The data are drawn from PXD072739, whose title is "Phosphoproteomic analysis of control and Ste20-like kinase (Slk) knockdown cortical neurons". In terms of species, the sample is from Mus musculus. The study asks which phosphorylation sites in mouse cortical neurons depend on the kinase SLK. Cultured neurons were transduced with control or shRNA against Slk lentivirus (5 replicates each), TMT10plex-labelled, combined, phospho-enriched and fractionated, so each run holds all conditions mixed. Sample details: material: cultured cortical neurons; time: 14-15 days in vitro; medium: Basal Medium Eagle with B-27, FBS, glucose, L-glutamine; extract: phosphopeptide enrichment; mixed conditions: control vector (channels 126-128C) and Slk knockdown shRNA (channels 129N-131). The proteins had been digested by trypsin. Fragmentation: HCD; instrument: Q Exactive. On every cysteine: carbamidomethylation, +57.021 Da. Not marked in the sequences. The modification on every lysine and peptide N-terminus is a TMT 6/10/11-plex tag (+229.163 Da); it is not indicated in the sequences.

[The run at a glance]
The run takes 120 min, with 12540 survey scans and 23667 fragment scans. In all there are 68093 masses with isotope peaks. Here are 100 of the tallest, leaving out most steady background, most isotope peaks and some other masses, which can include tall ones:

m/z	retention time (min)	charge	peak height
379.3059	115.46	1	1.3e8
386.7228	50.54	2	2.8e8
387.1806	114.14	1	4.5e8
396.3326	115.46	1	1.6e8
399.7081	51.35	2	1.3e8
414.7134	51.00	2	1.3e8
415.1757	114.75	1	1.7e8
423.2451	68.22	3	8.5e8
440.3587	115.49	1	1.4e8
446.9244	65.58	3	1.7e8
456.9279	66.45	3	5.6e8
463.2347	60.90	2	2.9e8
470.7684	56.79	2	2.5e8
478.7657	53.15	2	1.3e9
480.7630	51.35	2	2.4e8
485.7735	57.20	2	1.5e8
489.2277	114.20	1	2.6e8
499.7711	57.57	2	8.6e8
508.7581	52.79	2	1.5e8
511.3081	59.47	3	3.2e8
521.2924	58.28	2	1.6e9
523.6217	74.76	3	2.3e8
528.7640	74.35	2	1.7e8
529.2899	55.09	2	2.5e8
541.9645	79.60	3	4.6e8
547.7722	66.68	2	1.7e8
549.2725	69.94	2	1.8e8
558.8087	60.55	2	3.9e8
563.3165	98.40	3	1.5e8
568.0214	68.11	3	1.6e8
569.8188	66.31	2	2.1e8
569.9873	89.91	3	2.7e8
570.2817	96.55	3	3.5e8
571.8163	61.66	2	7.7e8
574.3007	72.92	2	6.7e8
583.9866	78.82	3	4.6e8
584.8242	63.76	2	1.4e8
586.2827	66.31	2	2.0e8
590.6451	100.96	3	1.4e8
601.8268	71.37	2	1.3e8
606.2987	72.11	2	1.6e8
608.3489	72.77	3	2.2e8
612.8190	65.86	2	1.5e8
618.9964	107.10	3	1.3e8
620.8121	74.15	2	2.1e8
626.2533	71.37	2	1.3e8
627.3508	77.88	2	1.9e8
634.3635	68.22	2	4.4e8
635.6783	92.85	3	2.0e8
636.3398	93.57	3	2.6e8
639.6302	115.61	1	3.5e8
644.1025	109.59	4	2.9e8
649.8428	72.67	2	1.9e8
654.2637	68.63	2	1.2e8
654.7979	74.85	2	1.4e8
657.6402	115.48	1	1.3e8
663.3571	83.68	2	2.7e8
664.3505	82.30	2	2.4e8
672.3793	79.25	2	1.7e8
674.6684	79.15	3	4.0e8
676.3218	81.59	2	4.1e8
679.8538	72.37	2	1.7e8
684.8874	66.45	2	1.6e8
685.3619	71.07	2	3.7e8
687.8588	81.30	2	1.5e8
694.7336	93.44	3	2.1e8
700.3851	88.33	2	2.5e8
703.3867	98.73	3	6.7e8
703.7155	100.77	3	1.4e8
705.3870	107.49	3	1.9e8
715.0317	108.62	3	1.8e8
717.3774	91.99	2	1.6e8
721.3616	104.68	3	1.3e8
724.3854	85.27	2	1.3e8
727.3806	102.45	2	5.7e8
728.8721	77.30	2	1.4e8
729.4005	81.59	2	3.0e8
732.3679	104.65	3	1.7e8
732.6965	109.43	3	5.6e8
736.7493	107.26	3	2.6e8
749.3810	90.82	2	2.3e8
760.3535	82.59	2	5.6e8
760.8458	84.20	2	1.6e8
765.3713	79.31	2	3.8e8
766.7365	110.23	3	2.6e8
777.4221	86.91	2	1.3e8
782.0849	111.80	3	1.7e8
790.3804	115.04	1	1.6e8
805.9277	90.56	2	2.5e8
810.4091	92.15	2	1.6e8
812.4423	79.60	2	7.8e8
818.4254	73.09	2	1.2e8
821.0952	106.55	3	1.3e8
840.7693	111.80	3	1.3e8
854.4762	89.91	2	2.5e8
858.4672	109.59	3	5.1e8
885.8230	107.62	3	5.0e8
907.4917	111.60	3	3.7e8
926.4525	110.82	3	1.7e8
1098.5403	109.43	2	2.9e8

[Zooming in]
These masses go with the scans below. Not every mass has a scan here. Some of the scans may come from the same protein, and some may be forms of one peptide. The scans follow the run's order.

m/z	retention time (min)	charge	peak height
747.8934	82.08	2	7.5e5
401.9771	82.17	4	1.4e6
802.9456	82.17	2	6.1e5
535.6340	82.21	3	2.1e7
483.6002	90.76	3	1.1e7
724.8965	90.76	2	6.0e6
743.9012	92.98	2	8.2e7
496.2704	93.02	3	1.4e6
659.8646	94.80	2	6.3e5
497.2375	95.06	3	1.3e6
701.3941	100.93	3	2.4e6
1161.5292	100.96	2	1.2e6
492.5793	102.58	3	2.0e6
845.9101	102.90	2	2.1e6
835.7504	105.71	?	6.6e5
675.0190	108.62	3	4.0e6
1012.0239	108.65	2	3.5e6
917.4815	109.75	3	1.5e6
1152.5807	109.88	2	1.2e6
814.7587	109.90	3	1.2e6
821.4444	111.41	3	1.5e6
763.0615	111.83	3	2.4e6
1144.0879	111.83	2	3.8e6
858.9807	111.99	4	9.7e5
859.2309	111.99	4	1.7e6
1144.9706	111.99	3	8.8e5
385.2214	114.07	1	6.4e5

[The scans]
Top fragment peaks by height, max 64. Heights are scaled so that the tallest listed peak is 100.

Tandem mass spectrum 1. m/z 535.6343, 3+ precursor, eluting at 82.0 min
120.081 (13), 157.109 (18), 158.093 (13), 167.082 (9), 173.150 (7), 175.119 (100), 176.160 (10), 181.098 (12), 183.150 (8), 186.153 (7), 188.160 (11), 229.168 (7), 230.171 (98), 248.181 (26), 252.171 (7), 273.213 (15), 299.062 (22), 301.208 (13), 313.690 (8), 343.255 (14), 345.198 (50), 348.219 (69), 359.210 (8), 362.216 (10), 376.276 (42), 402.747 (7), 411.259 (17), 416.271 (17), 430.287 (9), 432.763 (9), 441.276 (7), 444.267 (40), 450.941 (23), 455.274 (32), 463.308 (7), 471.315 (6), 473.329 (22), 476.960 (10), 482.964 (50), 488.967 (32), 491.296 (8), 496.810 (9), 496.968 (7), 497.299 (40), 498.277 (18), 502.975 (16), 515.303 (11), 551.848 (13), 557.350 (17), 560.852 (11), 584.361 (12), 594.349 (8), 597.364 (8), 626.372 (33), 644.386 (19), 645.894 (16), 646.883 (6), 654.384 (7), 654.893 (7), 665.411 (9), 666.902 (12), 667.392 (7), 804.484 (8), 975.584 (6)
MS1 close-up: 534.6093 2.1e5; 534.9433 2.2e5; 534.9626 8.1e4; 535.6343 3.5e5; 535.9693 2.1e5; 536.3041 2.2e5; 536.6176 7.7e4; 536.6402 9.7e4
Best match: DVLS[Phospho]PLRPSRR
Assignment confidence: 0.99
Competing matches: none
From: Kinesin-like protein KIF1A (Kif1a, P33173)
Fragment matches:
ion	m/z
y1-H2O	157.109
y1-NH3	158.093
y1	175.119
whole tag	230.171
b1	345.198
a2	416.271
y7-NH3^2	432.763
y7^2	441.276
b2	444.267
b7-H3PO4^2	496.810
y4-H2O	497.299
y4-NH3	498.277
parent-H3PO4^3	502.975
y4	515.303
b3	557.350
b4-H3PO4	626.372
y5-NH3	654.384
b10-H3PO4^2	666.902

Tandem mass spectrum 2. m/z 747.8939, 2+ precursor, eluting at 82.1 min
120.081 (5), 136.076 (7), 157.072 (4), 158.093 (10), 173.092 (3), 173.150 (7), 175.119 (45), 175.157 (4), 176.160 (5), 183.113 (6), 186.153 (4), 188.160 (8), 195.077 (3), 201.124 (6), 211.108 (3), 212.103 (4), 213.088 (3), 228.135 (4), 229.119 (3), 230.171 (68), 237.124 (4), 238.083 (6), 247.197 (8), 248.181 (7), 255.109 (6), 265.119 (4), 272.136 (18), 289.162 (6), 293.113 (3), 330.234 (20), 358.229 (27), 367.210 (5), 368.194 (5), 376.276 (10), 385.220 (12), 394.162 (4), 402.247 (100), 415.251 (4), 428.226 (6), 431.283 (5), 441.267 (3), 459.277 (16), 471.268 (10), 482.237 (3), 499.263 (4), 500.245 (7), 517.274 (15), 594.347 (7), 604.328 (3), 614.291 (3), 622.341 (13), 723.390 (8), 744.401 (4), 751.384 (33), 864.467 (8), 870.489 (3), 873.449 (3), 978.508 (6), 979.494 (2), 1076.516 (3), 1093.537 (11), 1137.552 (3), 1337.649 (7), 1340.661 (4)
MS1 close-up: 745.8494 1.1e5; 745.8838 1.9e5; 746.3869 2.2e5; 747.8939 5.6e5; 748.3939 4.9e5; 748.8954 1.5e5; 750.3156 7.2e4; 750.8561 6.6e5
Best match: QTYELNDLNR
Assignment confidence: 0.99
Competing matches: none
From: Phospholipid phosphatase-related protein type 4 (Plppr4, Q7TME0)
Fragment matches:
ion	m/z
Y immonium	136.076
y1-NH3	158.093
y1	175.119
int(DL-CO)	201.124
int(LN)	228.135
int(DL)	229.119
whole tag	230.171
int(TY-CO)	237.124
int(TY)	265.119
y2-NH3	272.136
y2	289.162
int(YE)	293.113
a1	330.234
b1	358.229
y3-NH3	385.220
int(TYE)	394.162
y3	402.247
a2	431.283
b2-H2O	441.267
b2	459.277
y4-H2O	499.263
y4-NH3	500.245
y4	517.274
a3	594.347
b3-H2O	604.328
y5-NH3	614.291
b3	622.341
a4	723.390
y6	744.401
b4	751.384
b5	864.467
y7	873.449
b6	978.508
b7-NH3	1076.516
b7	1093.537
y9	1137.552

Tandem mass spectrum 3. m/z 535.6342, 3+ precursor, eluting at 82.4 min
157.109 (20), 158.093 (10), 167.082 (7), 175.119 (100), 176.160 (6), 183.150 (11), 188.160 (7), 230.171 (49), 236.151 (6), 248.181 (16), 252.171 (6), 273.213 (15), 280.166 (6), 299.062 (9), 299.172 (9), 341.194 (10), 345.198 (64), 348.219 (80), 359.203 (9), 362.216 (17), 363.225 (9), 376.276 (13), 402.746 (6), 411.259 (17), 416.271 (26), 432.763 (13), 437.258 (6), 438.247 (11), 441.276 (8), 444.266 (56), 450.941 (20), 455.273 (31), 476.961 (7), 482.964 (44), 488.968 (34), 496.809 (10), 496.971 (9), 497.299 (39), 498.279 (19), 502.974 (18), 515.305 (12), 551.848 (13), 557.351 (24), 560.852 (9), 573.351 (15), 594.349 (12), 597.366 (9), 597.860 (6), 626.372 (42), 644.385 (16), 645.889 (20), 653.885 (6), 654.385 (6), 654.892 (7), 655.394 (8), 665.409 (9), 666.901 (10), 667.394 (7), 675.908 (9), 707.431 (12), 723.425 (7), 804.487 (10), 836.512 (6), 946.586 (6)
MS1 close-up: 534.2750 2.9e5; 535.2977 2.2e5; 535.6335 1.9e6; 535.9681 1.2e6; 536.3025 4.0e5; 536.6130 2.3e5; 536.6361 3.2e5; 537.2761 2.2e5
The same precursor as scan 1 and at about the same time. The peaks in common include scan 1's b1, b2, b3, y1, y4 and y7^2.
Best match: DVLS[Phospho]PLRPSRR
Assignment confidence: 0.99
Competing matches: none
From: Kinesin-like protein KIF1A (Kif1a, P33173)
Fragment matches:
ion	m/z
y1-H2O	157.109
y1-NH3	158.093
y1	175.119
whole tag	230.171
int(RPS)	341.194
b1	345.198
a2	416.271
y7-NH3^2	432.763
y7^2	441.276
b2	444.266
b7-H3PO4^2	496.809
y4-H2O	497.299
y4-NH3	498.279
parent-H3PO4^3	502.974
y4	515.305
b3	557.351
b4-H3PO4	626.372
y5-NH3	654.385
b10-H3PO4^2	666.901
int(PLRPSR)	707.431
b5-H3PO4	723.425
b6-H3PO4	836.512

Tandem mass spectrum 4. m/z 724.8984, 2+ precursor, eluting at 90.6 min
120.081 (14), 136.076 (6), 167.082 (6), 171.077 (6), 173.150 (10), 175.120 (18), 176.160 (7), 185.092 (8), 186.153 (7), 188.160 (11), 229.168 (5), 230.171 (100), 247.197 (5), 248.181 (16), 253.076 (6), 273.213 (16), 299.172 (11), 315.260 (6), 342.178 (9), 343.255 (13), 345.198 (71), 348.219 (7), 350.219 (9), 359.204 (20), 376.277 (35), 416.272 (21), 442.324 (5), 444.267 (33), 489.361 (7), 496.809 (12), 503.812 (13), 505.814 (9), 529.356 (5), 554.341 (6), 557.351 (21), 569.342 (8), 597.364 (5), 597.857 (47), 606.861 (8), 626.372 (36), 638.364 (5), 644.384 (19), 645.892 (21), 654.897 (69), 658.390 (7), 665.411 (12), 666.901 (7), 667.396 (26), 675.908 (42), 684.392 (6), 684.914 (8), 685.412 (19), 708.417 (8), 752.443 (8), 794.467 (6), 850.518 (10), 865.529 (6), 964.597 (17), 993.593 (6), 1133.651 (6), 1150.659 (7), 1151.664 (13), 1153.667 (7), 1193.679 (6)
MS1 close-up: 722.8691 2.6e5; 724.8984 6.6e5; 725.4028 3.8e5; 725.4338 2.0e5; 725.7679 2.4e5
Against scan 3, the neutral mass is about 156.10 Da lighter. Shared peaks include scan 3's b1, b2, b3 and y1. Shifted by that mass: that scan's y4 to 359.204 (y3 here).
Best match: DVLS[Phospho]PLRPSR
Assignment confidence: 0.95
Competing matches: none
From: Kinesin-like protein KIF1A (Kif1a, P33173)
Fragment matches:
ion	m/z
y1	175.120
whole tag	230.171
y3-NH3	342.178
b1	345.198
y3	359.204
a2	416.272
b2	444.267
b7-H3PO4^2	496.809
y9-H3PO4^2	503.812
a3	529.356
b3	557.351
b4-H3PO4	626.372
parent-H3PO4^2	675.908
y6-NH3	708.417
y7-H3PO4	794.467

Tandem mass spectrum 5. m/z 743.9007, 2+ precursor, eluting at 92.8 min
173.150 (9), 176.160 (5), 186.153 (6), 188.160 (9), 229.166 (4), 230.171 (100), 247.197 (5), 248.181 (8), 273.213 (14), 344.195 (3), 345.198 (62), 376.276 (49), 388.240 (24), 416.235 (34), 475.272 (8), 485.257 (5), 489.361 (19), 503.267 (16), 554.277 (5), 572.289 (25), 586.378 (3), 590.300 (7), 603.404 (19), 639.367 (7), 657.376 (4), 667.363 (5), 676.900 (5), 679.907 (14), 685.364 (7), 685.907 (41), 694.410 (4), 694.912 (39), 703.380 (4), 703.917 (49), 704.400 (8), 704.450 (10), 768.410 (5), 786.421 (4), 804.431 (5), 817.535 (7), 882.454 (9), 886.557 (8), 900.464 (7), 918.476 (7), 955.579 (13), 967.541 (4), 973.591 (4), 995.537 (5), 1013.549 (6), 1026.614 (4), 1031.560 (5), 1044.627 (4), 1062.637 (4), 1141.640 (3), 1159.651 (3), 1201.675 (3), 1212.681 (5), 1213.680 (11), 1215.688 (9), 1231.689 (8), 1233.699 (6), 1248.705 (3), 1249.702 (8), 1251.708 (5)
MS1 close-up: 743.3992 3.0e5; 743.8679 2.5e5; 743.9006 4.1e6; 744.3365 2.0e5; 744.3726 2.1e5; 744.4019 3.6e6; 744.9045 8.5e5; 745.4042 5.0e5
Best match: DASS[Phospho]LTNLK
Assignment confidence: 0.80
Competing matches: DASSLT[Phospho]NLK (0.15)
The peaks do not settle the modification site.
From: Phospholipid phosphatase-related protein type 4 (Plppr4, Q7TME0)
Fragment matches under the best match:
ion	m/z
whole tag	230.171
b1	345.198
y1	376.276
a2	388.240
b2	416.235
a3	475.272
b3-H2O	485.257
y2	489.361
b3	503.267
b4-H3PO4	572.289
y3-NH3	586.378
y3	603.404
parent-H3PO4^2	694.912
y4	704.450
b6-H3PO4	786.421
y5	817.535
y6-H3PO4	886.557
b7-H3PO4	900.464
y7-H3PO4	973.591
b8-H3PO4	1013.549
y8-H3PO4	1044.627

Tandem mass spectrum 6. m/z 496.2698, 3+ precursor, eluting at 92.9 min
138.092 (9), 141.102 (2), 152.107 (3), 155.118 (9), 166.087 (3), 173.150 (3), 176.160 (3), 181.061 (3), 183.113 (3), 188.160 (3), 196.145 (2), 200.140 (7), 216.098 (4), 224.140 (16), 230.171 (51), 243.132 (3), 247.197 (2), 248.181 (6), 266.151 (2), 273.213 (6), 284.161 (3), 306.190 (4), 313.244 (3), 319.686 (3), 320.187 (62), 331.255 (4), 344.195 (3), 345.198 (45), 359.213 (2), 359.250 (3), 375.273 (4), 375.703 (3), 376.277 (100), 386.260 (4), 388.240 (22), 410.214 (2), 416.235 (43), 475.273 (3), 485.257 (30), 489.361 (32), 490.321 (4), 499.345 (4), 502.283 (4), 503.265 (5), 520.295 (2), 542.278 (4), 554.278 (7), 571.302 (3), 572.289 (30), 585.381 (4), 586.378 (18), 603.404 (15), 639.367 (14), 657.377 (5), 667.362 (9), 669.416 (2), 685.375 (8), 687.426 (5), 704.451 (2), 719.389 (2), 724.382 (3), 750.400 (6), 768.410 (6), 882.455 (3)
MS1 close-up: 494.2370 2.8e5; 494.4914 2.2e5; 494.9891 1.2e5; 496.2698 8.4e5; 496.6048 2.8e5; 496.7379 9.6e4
Best match: DASS[Phospho]LTNLK
Assignment confidence: 0.90
Competing matches: DAS[Phospho]SLTNLK (0.10)
The peaks do not settle the modification site.
From: Phospholipid phosphatase-related protein type 4 (Plppr4, Q7TME0)
Fragment matches under the best match:
ion	m/z
int(TN)	216.098
whole tag	230.171
b1	345.198
y1-NH3	359.250
y1	376.277
a2	388.240
b2	416.235
a3	475.273
b3-H2O	485.257
y2	489.361
b3	503.265
b4-H3PO4	572.289
y3-NH3	586.378
y3	603.404
b5-H3PO4	685.375
y4-NH3	687.426
y4	704.451

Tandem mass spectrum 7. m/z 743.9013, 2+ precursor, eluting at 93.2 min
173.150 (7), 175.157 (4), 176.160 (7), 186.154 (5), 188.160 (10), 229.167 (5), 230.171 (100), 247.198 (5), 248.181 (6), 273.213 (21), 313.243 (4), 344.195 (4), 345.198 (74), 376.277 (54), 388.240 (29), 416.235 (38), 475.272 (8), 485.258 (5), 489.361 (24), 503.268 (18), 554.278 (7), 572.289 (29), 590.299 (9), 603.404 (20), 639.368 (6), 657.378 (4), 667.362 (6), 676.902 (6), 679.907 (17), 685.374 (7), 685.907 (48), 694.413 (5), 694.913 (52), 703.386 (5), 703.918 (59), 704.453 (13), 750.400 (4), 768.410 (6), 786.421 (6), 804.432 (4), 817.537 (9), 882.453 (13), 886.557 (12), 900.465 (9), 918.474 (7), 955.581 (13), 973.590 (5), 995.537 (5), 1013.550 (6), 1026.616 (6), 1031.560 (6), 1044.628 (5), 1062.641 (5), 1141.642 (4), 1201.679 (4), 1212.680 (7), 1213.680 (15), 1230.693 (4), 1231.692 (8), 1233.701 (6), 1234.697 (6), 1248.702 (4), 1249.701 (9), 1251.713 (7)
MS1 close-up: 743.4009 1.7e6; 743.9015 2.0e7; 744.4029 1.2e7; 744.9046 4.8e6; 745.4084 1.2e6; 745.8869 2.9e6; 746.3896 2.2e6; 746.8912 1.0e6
The same neutral mass as scan 6, in a different charge state and at about the same time. Recurring here: that scan's b1, b2, b3, y1, y2, y3 and y4.
Best match: DASS[Phospho]LTNLK
Assignment confidence: 0.85
Competing matches: DASSLT[Phospho]NLK (0.15)
The peaks do not settle the modification site.
From: Phospholipid phosphatase-related protein type 4 (Plppr4, Q7TME0)
Fragment matches under the best match:
ion	m/z
whole tag	230.171
b1	345.198
y1	376.277
a2	388.240
b2	416.235
a3	475.272
b3-H2O	485.258
y2	489.361
b3	503.268
b4-H3PO4	572.289
y3	603.404
b5-H3PO4	685.374
parent-H3PO4^2	694.913
y4	704.453
b6-H3PO4	786.421
y5	817.537
y6-H3PO4	886.557
b7-H3PO4	900.465
y7-H3PO4	973.590
b8-H3PO4	1013.550
y8-H3PO4	1044.628

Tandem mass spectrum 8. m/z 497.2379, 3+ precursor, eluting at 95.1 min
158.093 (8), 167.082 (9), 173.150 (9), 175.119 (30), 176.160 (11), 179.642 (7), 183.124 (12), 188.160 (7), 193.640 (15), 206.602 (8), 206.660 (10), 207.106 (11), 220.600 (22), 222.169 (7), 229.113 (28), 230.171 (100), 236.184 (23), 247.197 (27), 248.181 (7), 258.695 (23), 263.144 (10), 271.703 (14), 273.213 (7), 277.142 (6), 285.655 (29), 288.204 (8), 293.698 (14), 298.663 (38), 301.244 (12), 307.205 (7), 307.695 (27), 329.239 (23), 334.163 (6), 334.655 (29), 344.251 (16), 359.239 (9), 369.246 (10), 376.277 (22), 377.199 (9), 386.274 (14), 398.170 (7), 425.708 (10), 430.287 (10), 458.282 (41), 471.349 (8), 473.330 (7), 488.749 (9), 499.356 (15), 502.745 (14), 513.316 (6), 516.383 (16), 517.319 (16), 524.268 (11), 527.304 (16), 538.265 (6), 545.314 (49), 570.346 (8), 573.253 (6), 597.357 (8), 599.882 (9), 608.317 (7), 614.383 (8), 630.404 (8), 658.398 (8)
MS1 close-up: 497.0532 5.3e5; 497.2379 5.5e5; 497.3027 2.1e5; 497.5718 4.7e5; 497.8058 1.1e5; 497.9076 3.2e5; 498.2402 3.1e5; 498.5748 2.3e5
Best match: unknown

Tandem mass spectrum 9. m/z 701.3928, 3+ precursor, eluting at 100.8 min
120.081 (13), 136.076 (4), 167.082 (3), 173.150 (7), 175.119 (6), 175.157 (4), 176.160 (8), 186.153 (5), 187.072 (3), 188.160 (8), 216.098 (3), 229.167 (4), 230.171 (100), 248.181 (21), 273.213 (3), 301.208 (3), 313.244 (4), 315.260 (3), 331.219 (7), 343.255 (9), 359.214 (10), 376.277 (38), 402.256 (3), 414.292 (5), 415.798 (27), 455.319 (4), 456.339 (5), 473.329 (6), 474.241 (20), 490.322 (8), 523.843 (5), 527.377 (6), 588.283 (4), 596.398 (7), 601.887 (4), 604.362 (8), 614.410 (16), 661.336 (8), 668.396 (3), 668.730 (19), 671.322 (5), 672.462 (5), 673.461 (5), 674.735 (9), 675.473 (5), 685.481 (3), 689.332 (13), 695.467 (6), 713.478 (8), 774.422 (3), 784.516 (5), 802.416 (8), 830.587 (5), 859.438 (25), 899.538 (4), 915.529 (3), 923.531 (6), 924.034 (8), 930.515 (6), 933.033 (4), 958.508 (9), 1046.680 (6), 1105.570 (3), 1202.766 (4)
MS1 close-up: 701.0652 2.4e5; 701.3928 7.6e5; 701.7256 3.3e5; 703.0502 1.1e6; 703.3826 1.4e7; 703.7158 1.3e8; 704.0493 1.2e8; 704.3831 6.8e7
Best match: EDGGTLGVFS[Phospho]PKK
Assignment confidence: 0.99
Competing matches: none
From: Kinesin-like protein KIF1A (Kif1a, P33173) (or a close relative)
Fragment matches:
ion	m/z
F immonium	120.081
int(GGT)	216.098
whole tag	230.171
a1	331.219
b1	359.214
y1	376.277
y3^2	415.798
b2	474.241
y5-H3PO4^2	523.843
b4	588.283
y7-H3PO4^2	601.887
a5	661.336
parent-H3PO4^3	668.730
b5-H2O	671.322
b5	689.332
a6	774.422
b6	802.416
y3	830.587
b7	859.438
a8	930.515
b8	958.508
y5-H3PO4	1046.680
b9	1105.570
y7-H3PO4	1202.766

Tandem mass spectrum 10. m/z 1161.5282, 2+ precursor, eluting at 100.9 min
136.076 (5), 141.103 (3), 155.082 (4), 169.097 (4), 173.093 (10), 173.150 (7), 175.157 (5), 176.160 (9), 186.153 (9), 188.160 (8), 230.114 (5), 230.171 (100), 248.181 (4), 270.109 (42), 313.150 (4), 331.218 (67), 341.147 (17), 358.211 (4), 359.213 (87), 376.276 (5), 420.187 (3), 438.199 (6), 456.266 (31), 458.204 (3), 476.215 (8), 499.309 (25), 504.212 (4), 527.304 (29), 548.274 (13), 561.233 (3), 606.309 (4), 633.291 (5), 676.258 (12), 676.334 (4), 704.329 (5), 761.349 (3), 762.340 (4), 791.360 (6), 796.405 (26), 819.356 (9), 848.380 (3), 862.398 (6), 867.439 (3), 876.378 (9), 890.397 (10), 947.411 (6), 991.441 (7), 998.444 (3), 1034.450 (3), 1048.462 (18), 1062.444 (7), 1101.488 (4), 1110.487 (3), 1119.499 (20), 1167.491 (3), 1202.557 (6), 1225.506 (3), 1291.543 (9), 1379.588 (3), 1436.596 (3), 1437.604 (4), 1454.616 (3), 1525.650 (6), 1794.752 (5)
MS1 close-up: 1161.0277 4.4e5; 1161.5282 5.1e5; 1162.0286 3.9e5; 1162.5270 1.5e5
Best match: not identified

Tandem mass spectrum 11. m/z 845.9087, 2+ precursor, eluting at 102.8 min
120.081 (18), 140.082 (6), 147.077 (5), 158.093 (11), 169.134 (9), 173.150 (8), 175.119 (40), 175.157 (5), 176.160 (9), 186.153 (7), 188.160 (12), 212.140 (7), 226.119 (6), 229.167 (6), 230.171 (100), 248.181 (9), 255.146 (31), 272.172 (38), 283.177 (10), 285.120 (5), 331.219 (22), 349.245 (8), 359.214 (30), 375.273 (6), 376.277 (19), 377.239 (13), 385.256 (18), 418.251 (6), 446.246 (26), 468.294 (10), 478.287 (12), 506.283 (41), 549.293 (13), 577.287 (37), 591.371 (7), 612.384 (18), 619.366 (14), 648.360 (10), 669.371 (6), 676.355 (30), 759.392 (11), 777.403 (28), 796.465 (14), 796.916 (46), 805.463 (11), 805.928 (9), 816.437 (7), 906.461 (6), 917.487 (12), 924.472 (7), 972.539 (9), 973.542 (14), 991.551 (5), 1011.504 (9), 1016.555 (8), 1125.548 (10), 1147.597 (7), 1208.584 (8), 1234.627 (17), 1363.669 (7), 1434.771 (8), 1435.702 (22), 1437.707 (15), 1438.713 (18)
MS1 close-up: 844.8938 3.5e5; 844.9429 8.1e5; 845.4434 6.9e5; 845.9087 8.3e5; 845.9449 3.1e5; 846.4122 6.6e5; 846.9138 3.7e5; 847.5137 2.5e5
Best match: ESMVTFSNT[Phospho]LPR
Assignment confidence: 0.99
Competing matches: none
From: Phospholipid phosphatase-related protein type 4 (Plppr4, Q7TME0)
Fragment matches:
ion	m/z
F immonium	120.081
y1-NH3	158.093
y1	175.119
whole tag	230.171
y2-NH3	255.146
y2	272.172
a1	331.219
b1	359.214
y3	385.256
a2	418.251
b2	446.246
y4-H3PO4	468.294
a3	549.293
b3	577.287
a4	648.360
y6-H3PO4	669.371
b4	676.355
b5-H2O	759.392
b5	777.403
parent-H3PO4^2	796.916
y7-H3PO4	816.437
b6-H2O	906.461
y8-H3PO4	917.487
b6	924.472
b7	1011.504
y9-H3PO4	1016.555
b8	1125.548
y10-H3PO4	1147.597
b9-H3PO4	1208.584
y11-H3PO4	1234.627

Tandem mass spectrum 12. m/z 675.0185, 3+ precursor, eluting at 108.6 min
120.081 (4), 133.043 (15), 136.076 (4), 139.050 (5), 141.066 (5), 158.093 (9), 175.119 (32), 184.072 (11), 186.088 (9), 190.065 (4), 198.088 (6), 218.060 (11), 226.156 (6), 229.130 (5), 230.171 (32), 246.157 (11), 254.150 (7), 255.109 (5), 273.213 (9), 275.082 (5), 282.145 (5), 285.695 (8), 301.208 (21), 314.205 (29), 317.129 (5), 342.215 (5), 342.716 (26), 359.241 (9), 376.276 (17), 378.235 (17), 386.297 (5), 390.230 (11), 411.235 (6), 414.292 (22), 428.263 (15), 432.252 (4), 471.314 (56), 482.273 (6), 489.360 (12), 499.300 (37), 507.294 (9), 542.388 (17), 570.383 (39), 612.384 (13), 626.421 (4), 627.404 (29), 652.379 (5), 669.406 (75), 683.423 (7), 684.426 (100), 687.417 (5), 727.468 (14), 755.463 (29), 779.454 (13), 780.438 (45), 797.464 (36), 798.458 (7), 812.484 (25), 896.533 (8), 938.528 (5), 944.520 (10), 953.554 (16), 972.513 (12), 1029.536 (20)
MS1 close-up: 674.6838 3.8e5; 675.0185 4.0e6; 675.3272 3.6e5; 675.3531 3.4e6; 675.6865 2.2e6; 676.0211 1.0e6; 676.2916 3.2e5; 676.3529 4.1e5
Best match: ALGVGGAGCGVQGLAS[Phospho]LAR
Assignment confidence: 0.99
Competing matches: none
From: F-box only protein 41 (Fbxo41, Q6NS60)
Fragment matches:
ion	m/z
C(cam) immonium	133.043
y1-NH3	158.093
y1	175.119
int(QG)	186.088
int(GC-CO)	190.065
int(GC)	218.060
y2-NH3	229.130
whole tag	230.171
y2	246.157
y4-NH3^2	255.109
a1	273.213
int(GCG)	275.082
b1	301.208
int(CGV)	317.129
y3-NH3	342.215
y3	359.241
a2	386.297
b2	414.292
y4-H3PO4	428.263
b3	471.314
y5-H3PO4	499.300
a4	542.388
b4	570.383
y6-H3PO4	612.384
b5	627.404
y7-H3PO4	669.406
b6	684.426
a7	727.468
b7	755.463
y8-H3PO4	797.464
b8	812.484
y9-H3PO4	896.533
a9	944.520
y10-H3PO4	953.554
b9	972.513
b10	1029.536

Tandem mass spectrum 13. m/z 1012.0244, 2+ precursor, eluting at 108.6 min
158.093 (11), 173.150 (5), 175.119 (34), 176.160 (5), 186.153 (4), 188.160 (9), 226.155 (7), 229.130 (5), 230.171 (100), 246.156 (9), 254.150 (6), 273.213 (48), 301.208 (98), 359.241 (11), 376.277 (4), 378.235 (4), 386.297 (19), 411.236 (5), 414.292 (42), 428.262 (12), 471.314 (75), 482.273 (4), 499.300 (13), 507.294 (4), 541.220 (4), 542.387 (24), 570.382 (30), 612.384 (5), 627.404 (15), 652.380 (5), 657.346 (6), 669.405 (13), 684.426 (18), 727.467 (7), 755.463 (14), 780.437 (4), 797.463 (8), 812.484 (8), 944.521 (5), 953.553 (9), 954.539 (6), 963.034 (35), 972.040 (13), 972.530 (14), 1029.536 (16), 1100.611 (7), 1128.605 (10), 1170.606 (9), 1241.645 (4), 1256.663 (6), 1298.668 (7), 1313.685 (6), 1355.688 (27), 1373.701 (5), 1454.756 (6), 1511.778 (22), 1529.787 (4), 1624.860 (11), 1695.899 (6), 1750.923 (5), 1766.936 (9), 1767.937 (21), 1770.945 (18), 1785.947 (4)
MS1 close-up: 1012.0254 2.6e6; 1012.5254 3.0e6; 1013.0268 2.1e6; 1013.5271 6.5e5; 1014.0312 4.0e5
Same neutral mass as scan 12, at another charge and at about the same time. Shared peaks include that scan's b5, b6, b7, b8, b10, y1, y2 and y3.
Best match: ALGVGGAGCGVQGLAS[Phospho]LAR
Assignment confidence: 0.99
Competing matches: none
From: F-box only protein 41 (Fbxo41, Q6NS60)
Fragment matches:
ion	m/z
y1-NH3	158.093
y1	175.119
y2-NH3	229.130
whole tag	230.171
y2	246.156
a1	273.213
b1	301.208
y3	359.241
a2	386.297
b2	414.292
y4-H3PO4	428.262
b3	471.314
y5-H3PO4	499.300
a4	542.387
b4	570.382
y6-H3PO4	612.384
b5	627.404
y7-H3PO4	669.405
b6	684.426
a7	727.467
b7	755.463
y8-H3PO4	797.463
b8	812.484
y10-H3PO4	953.553
parent-H3PO4^2	963.034
b10	1029.536
a11	1100.611
b11	1128.605
y12-H3PO4	1170.606
y13-H3PO4	1241.645
b12	1256.663
y14-H3PO4	1298.668
b13	1313.685
y15-H3PO4	1355.688
y16-H3PO4	1454.756
y17-H3PO4	1511.778
y18-H3PO4	1624.860

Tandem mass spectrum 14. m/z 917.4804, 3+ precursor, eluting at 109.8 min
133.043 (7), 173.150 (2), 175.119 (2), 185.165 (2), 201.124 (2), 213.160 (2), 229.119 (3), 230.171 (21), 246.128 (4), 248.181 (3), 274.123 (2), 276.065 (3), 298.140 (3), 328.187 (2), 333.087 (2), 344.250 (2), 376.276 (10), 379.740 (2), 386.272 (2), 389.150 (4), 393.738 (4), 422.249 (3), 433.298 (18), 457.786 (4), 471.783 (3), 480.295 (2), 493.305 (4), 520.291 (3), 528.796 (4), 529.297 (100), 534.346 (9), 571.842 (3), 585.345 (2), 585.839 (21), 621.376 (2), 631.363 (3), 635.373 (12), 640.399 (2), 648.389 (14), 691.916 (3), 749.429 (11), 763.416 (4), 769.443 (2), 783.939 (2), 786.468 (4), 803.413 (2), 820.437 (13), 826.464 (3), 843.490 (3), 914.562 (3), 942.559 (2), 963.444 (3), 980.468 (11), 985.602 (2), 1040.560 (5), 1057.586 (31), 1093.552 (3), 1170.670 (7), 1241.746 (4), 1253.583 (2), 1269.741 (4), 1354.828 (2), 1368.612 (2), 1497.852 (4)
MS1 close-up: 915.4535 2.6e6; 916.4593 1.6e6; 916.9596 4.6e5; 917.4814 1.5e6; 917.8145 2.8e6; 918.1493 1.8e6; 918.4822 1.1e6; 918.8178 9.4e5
Best match: RISAEGVDIVLDCLCGDNTGK
Assignment confidence: 0.99
Competing matches: none
From: Synaptic vesicle membrane protein VAT-1 homolog-like (Vat1l, Q80TB8)
Fragment matches:
ion	m/z
C(cam) immonium	133.043
int(IV-CO)	185.165
int(IS)	201.124
int(IV)	213.160
int(DI)	229.119
whole tag	230.171
int(CL-CO)	246.128
int(CL)	274.123
int(DC)	276.065
int(VDI)	328.187
int(CGD)	333.087
y1	376.276
b1	386.272
int(LDC)	389.150
b5^2	393.738
b6^2	422.249
y2	433.298
b7^2	471.783
b8-H2O^2	520.291
b8^2	529.297
y3	534.346
b9^2	585.839
y4-NH3	631.363
b10^2	635.373
b4-NH3	640.399
y4	648.389
b11^2	691.916
b12^2	749.429
y5	763.416
b5-NH3	769.443
b5	786.468
y6-NH3	803.413
y6	820.437
b6-NH3	826.464
b6	843.490
a7	914.562
b7	942.559
y7-NH3	963.444
y7	980.468
b8-NH3	1040.560
b8	1057.586
y8	1093.552
b9	1170.670
a10	1241.746
y9	1253.583
b10	1269.741
y10	1368.612
b12	1497.852

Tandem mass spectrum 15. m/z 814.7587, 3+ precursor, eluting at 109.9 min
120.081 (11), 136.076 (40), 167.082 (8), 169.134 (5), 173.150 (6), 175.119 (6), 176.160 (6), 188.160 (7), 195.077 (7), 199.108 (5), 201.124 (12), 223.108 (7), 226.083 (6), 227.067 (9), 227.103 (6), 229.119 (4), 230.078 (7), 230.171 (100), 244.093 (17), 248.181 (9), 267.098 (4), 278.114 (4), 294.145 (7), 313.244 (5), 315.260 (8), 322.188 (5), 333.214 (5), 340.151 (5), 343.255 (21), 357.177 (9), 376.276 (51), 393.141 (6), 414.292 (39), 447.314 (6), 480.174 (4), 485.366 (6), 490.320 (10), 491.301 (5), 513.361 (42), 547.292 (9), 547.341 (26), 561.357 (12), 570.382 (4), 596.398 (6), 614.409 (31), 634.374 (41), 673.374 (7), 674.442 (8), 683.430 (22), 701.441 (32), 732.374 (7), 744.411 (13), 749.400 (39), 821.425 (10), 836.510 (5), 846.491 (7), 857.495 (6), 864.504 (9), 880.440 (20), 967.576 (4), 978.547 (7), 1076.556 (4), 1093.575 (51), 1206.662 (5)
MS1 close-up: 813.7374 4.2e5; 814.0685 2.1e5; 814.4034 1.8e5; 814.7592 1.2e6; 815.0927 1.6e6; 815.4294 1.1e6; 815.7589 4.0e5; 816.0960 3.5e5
Best match: LAVTSYNDIQDLMDSGNK
Assignment confidence: 0.99
Competing matches: none
From: Kinesin-like protein KIF1A (Kif1a, P33173)
Fragment matches:
ion	m/z
Y immonium	136.076
int(VT)	201.124
int(DI)	229.119
int(ND)	230.078
whole tag	230.171
int(QD)	244.093
int(YN)	278.114
a1	315.260
b1	343.255
int(DIQ)	357.177
y1	376.276
int(YND)	393.141
b2	414.292
int(SYND)	480.174
a3	485.366
y2	490.320
b3	513.361
y3	547.341
b4-H2O	596.398
b4	614.409
y4	634.374
b5-H2O	683.430
b5	701.441
y5-NH3	732.374
y5	749.400
a6	836.510
b6-H2O	846.491
b6	864.504
y6	880.440
b7	978.547
b8-NH3	1076.556
b8	1093.575
b9	1206.662

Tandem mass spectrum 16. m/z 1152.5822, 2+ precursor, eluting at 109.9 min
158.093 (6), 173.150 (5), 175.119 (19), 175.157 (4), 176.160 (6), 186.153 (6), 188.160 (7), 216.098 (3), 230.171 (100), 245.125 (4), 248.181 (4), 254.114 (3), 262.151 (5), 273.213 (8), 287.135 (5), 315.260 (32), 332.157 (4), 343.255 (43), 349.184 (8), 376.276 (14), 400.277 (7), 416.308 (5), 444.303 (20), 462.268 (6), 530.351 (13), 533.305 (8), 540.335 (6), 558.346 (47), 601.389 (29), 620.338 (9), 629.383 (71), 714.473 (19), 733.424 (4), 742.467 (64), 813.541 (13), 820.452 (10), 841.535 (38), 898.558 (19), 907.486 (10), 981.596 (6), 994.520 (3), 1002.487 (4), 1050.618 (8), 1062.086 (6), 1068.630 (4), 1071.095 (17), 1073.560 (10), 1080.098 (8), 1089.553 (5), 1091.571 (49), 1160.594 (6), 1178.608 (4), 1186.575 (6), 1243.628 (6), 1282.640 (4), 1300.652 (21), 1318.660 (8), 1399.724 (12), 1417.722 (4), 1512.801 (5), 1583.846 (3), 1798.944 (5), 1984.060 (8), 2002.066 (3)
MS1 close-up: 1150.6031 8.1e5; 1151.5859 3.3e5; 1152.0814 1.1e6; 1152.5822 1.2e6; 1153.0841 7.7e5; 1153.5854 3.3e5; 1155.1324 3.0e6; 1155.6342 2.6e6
Best match: LTNALVGM[Oxidation]S[Phospho]PSSSLSALSSR as its M+1 isotope
Assignment confidence: 0.99
Competing matches: none
From: a variant or close relative of Kinesin-like protein KIF1A (Kif1a, P33173)
Fragment matches:
ion	m/z
y1-NH3	158.093
y1	175.119
int(TN)	216.098
whole tag	230.171
y2-NH3	245.125
y2	262.151
int(TNA)	287.135
a1	315.260
y3-NH3	332.157
b1	343.255
y3	349.184
a2	416.308
b2	444.303
y4	462.268
a3	530.351
y5	533.305
b3-H2O	540.335
b3	558.346
a4	601.389
y6	620.338
b4	629.383
a5	714.473
y7	733.424
b5	742.467
a6	813.541
y8	820.452
b6	841.535
b7	898.558
y9	907.486
b8-CH4SO	981.596
y10	994.520
y11-H2O	1073.560
y11	1091.571
y12-H3PO4	1160.594

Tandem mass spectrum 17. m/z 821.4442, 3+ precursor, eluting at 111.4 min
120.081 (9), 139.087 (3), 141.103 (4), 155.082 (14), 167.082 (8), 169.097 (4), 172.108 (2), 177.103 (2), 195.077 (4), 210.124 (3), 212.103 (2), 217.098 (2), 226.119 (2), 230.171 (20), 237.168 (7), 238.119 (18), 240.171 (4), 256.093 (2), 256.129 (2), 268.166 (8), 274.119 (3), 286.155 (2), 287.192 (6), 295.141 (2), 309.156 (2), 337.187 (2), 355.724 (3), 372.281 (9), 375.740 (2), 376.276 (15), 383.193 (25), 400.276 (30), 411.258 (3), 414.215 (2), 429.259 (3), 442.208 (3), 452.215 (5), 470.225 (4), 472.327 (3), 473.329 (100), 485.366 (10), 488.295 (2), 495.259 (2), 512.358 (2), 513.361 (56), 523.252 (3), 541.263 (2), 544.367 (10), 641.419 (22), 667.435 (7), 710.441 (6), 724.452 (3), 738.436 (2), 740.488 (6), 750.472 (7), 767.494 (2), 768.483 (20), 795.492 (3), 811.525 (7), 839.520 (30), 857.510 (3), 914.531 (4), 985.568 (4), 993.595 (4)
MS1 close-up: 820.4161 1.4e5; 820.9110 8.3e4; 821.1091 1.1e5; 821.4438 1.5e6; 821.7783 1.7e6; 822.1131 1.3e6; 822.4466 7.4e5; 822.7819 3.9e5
Best match: GLLPGTAPGLDSAAGFS[Phospho]PAPK
Assignment confidence: 0.99
Competing matches: none
From: Cyclin-L2 (Ccnl2, Q9JJA7)
Fragment matches:
ion	m/z
F immonium	120.081
int(AP-CO)	141.103
int(PG)	155.082
int(AP)	169.097
int(APG)	226.119
whole tag	230.171
y2^2	237.168
int(PGT-H2O)	238.119
int(PGT)	256.129
int(LPG)	268.166
b1	287.192
y5-H3PO4^2	355.724
a2	372.281
y1	376.276
int(PGLD)	383.193
b2	400.276
y6-H3PO4^2	429.259
int(PGLDS)	470.225
y2	473.329
a3	485.366
b3	513.361
int(PGLDSA)	541.263
y3	544.367
y4	641.419
b5	667.435
y5-H3PO4	710.441
a6	740.488
b6-H2O	750.472
b6	768.483
a7	811.525
b7	839.520
y6-H3PO4	857.510
y7-H3PO4	914.531
y8-H3PO4	985.568
b9	993.595

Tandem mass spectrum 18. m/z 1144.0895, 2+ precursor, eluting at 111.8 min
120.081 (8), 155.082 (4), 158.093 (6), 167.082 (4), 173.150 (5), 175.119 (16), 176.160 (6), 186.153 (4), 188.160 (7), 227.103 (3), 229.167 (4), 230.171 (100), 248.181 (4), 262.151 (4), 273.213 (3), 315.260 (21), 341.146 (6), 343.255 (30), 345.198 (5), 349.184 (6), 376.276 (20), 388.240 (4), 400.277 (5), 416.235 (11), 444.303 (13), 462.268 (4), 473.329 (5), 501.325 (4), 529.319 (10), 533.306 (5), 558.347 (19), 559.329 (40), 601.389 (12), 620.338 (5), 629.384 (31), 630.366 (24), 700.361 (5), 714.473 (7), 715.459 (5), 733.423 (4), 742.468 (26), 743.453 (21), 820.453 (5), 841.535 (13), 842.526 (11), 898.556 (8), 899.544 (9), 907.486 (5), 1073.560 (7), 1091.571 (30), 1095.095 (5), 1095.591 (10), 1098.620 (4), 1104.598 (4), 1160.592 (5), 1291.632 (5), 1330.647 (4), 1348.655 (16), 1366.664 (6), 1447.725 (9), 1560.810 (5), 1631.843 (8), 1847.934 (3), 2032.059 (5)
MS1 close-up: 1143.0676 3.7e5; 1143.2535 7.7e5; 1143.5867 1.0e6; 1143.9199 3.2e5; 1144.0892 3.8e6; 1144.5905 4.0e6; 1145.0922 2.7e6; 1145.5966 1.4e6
Best match: LTNALVGMS[Phospho]PSSSLSALSSR
Assignment confidence: 0.99
Competing matches: none
From: a variant or close relative of Kinesin-like protein KIF1A (Kif1a, P33173)
Fragment matches:
ion	m/z
y1-NH3	158.093
y1	175.119
whole tag	230.171
y2	262.151
a1	315.260
b1	343.255
y3	349.184
b2	444.303
y4	462.268
y5	533.306
b3	558.347
a4	601.389
y6	620.338
b4	629.384
a5	714.473
y7	733.423
b5	742.468
y8	820.453
b6	841.535
b7	898.556
y9	907.486
y11-H2O	1073.560
y11	1091.571
parent-H3PO4^2	1095.095
parent-H3PO4^2 13C	1095.591
b9-H3PO4	1098.620
y12-H3PO4	1160.592
y13-H3PO4	1291.632
y14-H3PO4	1348.655
y15-H3PO4	1447.725
y16-H3PO4	1560.810
y17-H3PO4	1631.843

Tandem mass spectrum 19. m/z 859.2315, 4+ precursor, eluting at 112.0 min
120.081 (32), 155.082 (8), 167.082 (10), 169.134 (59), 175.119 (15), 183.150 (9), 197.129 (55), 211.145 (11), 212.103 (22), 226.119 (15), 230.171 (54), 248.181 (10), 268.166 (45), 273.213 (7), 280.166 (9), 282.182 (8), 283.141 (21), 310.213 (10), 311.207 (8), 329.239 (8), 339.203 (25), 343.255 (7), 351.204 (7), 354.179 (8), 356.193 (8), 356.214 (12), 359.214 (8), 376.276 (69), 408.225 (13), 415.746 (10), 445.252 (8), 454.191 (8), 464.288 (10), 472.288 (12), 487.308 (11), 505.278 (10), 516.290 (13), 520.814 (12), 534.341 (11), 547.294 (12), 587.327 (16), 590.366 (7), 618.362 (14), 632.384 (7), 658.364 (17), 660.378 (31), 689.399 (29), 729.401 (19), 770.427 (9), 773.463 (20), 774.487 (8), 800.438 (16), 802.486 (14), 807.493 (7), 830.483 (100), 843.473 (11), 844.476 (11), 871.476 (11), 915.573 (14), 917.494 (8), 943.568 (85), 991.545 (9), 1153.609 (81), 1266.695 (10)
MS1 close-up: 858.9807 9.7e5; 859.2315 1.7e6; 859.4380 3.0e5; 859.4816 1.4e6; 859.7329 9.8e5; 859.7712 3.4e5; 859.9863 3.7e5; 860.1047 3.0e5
Best match: ETSLLGLPVAAVPGALS[Phospho]PLAIPNAAAAAAAAAAGR as its M+1 isotope
Assignment confidence: 0.90
Competing matches: none
From: Polypyrimidine tract binding protein 2 (Ptbp2, A0A0G2JFV8)
Fragment matches:
ion	m/z
y1	175.119
int(PGA)	226.119
whole tag	230.171
int(GLP)	268.166
int(PLA)	282.182
int(PNA)	283.141
int(LPV)	310.213
int(PVAA)	339.203
int(PNAA)	354.179
b1	359.214
y5	445.252
y6	516.290
b3	547.294
y7	587.327
a4	632.384
y8	658.364
b4	660.378
y9	729.401
b5	773.463
y10	800.438
a6	802.486
b6	830.483
y11	871.476
a7	915.573
b7	943.568
y14	1153.609
y15	1266.695

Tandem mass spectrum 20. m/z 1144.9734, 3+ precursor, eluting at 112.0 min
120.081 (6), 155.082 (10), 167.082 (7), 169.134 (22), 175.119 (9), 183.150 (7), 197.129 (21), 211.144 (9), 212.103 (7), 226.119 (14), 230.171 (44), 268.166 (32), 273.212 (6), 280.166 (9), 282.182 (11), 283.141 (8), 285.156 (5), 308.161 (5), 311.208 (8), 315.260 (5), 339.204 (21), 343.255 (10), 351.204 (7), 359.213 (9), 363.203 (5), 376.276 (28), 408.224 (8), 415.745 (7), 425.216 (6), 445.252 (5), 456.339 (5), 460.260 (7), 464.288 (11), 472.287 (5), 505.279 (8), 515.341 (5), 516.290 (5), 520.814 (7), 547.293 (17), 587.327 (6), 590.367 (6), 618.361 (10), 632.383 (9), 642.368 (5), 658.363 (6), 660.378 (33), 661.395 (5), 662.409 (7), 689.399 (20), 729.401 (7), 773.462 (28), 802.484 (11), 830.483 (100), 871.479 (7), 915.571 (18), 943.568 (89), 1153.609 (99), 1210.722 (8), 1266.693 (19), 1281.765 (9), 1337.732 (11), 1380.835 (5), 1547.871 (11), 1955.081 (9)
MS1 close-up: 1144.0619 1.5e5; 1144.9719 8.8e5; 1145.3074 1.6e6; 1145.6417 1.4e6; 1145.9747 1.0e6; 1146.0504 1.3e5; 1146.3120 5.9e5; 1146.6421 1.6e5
Best match: ETSLLGLPVAAVPGALS[Phospho]PLAIPNAAAAAAAAAAGR
Assignment confidence: 0.99
Competing matches: none
From: Polypyrimidine tract binding protein 2 (Ptbp2, A0A0G2JFV8)
Fragment matches:
ion	m/z
int(PG)	155.082
int(PV-CO)	169.134
y1	175.119
int(LP-CO)	183.150
int(PV)	197.129
int(LP)	211.144
int(PN)	212.103
int(PGA)	226.119
whole tag	230.171
int(GLP)	268.166
int(PLA)	282.182
int(PNA)	283.141
int(AAAA)	285.156
int(PVAA)	339.204
b1	359.213
int(PNAAA)	425.216
y5	445.252
b2	460.260
y6	516.290
b3	547.293
y7	587.327
a4	632.383
b4-H2O	642.368
y8	658.363
b4	660.378
y9	729.401
b5	773.462
a6	802.484
b6	830.483
y11	871.479
a7	915.571
b7	943.568
y14	1153.609
b10	1210.722
y15	1266.693
b11	1281.765
y16	1337.732
b12	1380.835
y18	1547.871
y23-H3PO4	1955.081

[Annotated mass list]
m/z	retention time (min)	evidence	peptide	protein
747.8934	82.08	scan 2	QTYELNDLNR	Plppr4
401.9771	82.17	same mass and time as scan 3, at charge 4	DVLS[Phospho]PLRPSRR	Kif1a
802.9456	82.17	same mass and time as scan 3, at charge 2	DVLS[Phospho]PLRPSRR	Kif1a
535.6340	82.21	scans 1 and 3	DVLS[Phospho]PLRPSRR	Kif1a
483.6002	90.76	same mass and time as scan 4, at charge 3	DVLS[Phospho]PLRPSR	Kif1a
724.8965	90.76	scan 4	DVLS[Phospho]PLRPSR	Kif1a
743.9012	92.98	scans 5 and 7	DASS[Phospho]LTNLK (site uncertain)	Plppr4
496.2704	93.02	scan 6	DASS[Phospho]LTNLK (site uncertain)	Plppr4
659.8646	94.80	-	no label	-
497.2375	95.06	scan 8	no label	-
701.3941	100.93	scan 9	EDGGTLGVFS[Phospho]PKK	Kif1a (or a close relative)
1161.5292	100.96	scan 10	no label	-
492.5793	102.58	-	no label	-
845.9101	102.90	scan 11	ESMVTFSNT[Phospho]LPR	Plppr4
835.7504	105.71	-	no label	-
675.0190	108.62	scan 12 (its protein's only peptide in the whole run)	ALGVGGAGCGVQGLAS[Phospho]LAR	Fbxo41 (rests on one peptide)
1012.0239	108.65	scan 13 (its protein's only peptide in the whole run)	ALGVGGAGCGVQGLAS[Phospho]LAR	Fbxo41 (rests on one peptide)
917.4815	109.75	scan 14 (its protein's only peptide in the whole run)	RISAEGVDIVLDCLCGDNTGK	Vat1l (rests on one peptide)
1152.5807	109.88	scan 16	LTNALVGM[Oxidation]S[Phospho]PSSSLSALSSR as its M+1 isotope	a variant or close relative of Kif1a
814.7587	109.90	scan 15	LAVTSYNDIQDLMDSGNK	Kif1a
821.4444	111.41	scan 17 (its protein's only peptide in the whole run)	GLLPGTAPGLDSAAGFS[Phospho]PAPK	Ccnl2 (rests on one peptide)
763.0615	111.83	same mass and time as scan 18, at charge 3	LTNALVGMS[Phospho]PSSSLSALSSR	a variant or close relative of Kif1a
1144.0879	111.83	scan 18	LTNALVGMS[Phospho]PSSSLSALSSR	a variant or close relative of Kif1a
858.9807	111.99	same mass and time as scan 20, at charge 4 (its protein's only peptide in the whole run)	ETSLLGLPVAAVPGALS[Phospho]PLAIPNAAAAAAAAAAGR	Ptbp2 (rests on one peptide)
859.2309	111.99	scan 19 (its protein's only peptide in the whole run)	ETSLLGLPVAAVPGALS[Phospho]PLAIPNAAAAAAAAAAGR as its M+1 isotope	Ptbp2 (rests on one peptide)
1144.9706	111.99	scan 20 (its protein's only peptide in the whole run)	ETSLLGLPVAAVPGALS[Phospho]PLAIPNAAAAAAAAAAGR	Ptbp2 (rests on one peptide)
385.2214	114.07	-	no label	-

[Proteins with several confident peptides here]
- Scans 1, 3, 4, 9, 15, 16 and 18: 5 peptides of Kinesin-like protein KIF1A (Kif1a, P33173) or of its close relatives.
- Scans 2, 5, 6, 7 and 11: 3 peptides of Phospholipid phosphatase-related protein type 4 (Plppr4, Q7TME0). These scans cover residues 383-391, 409-420 and 662-671 of its 766 residues.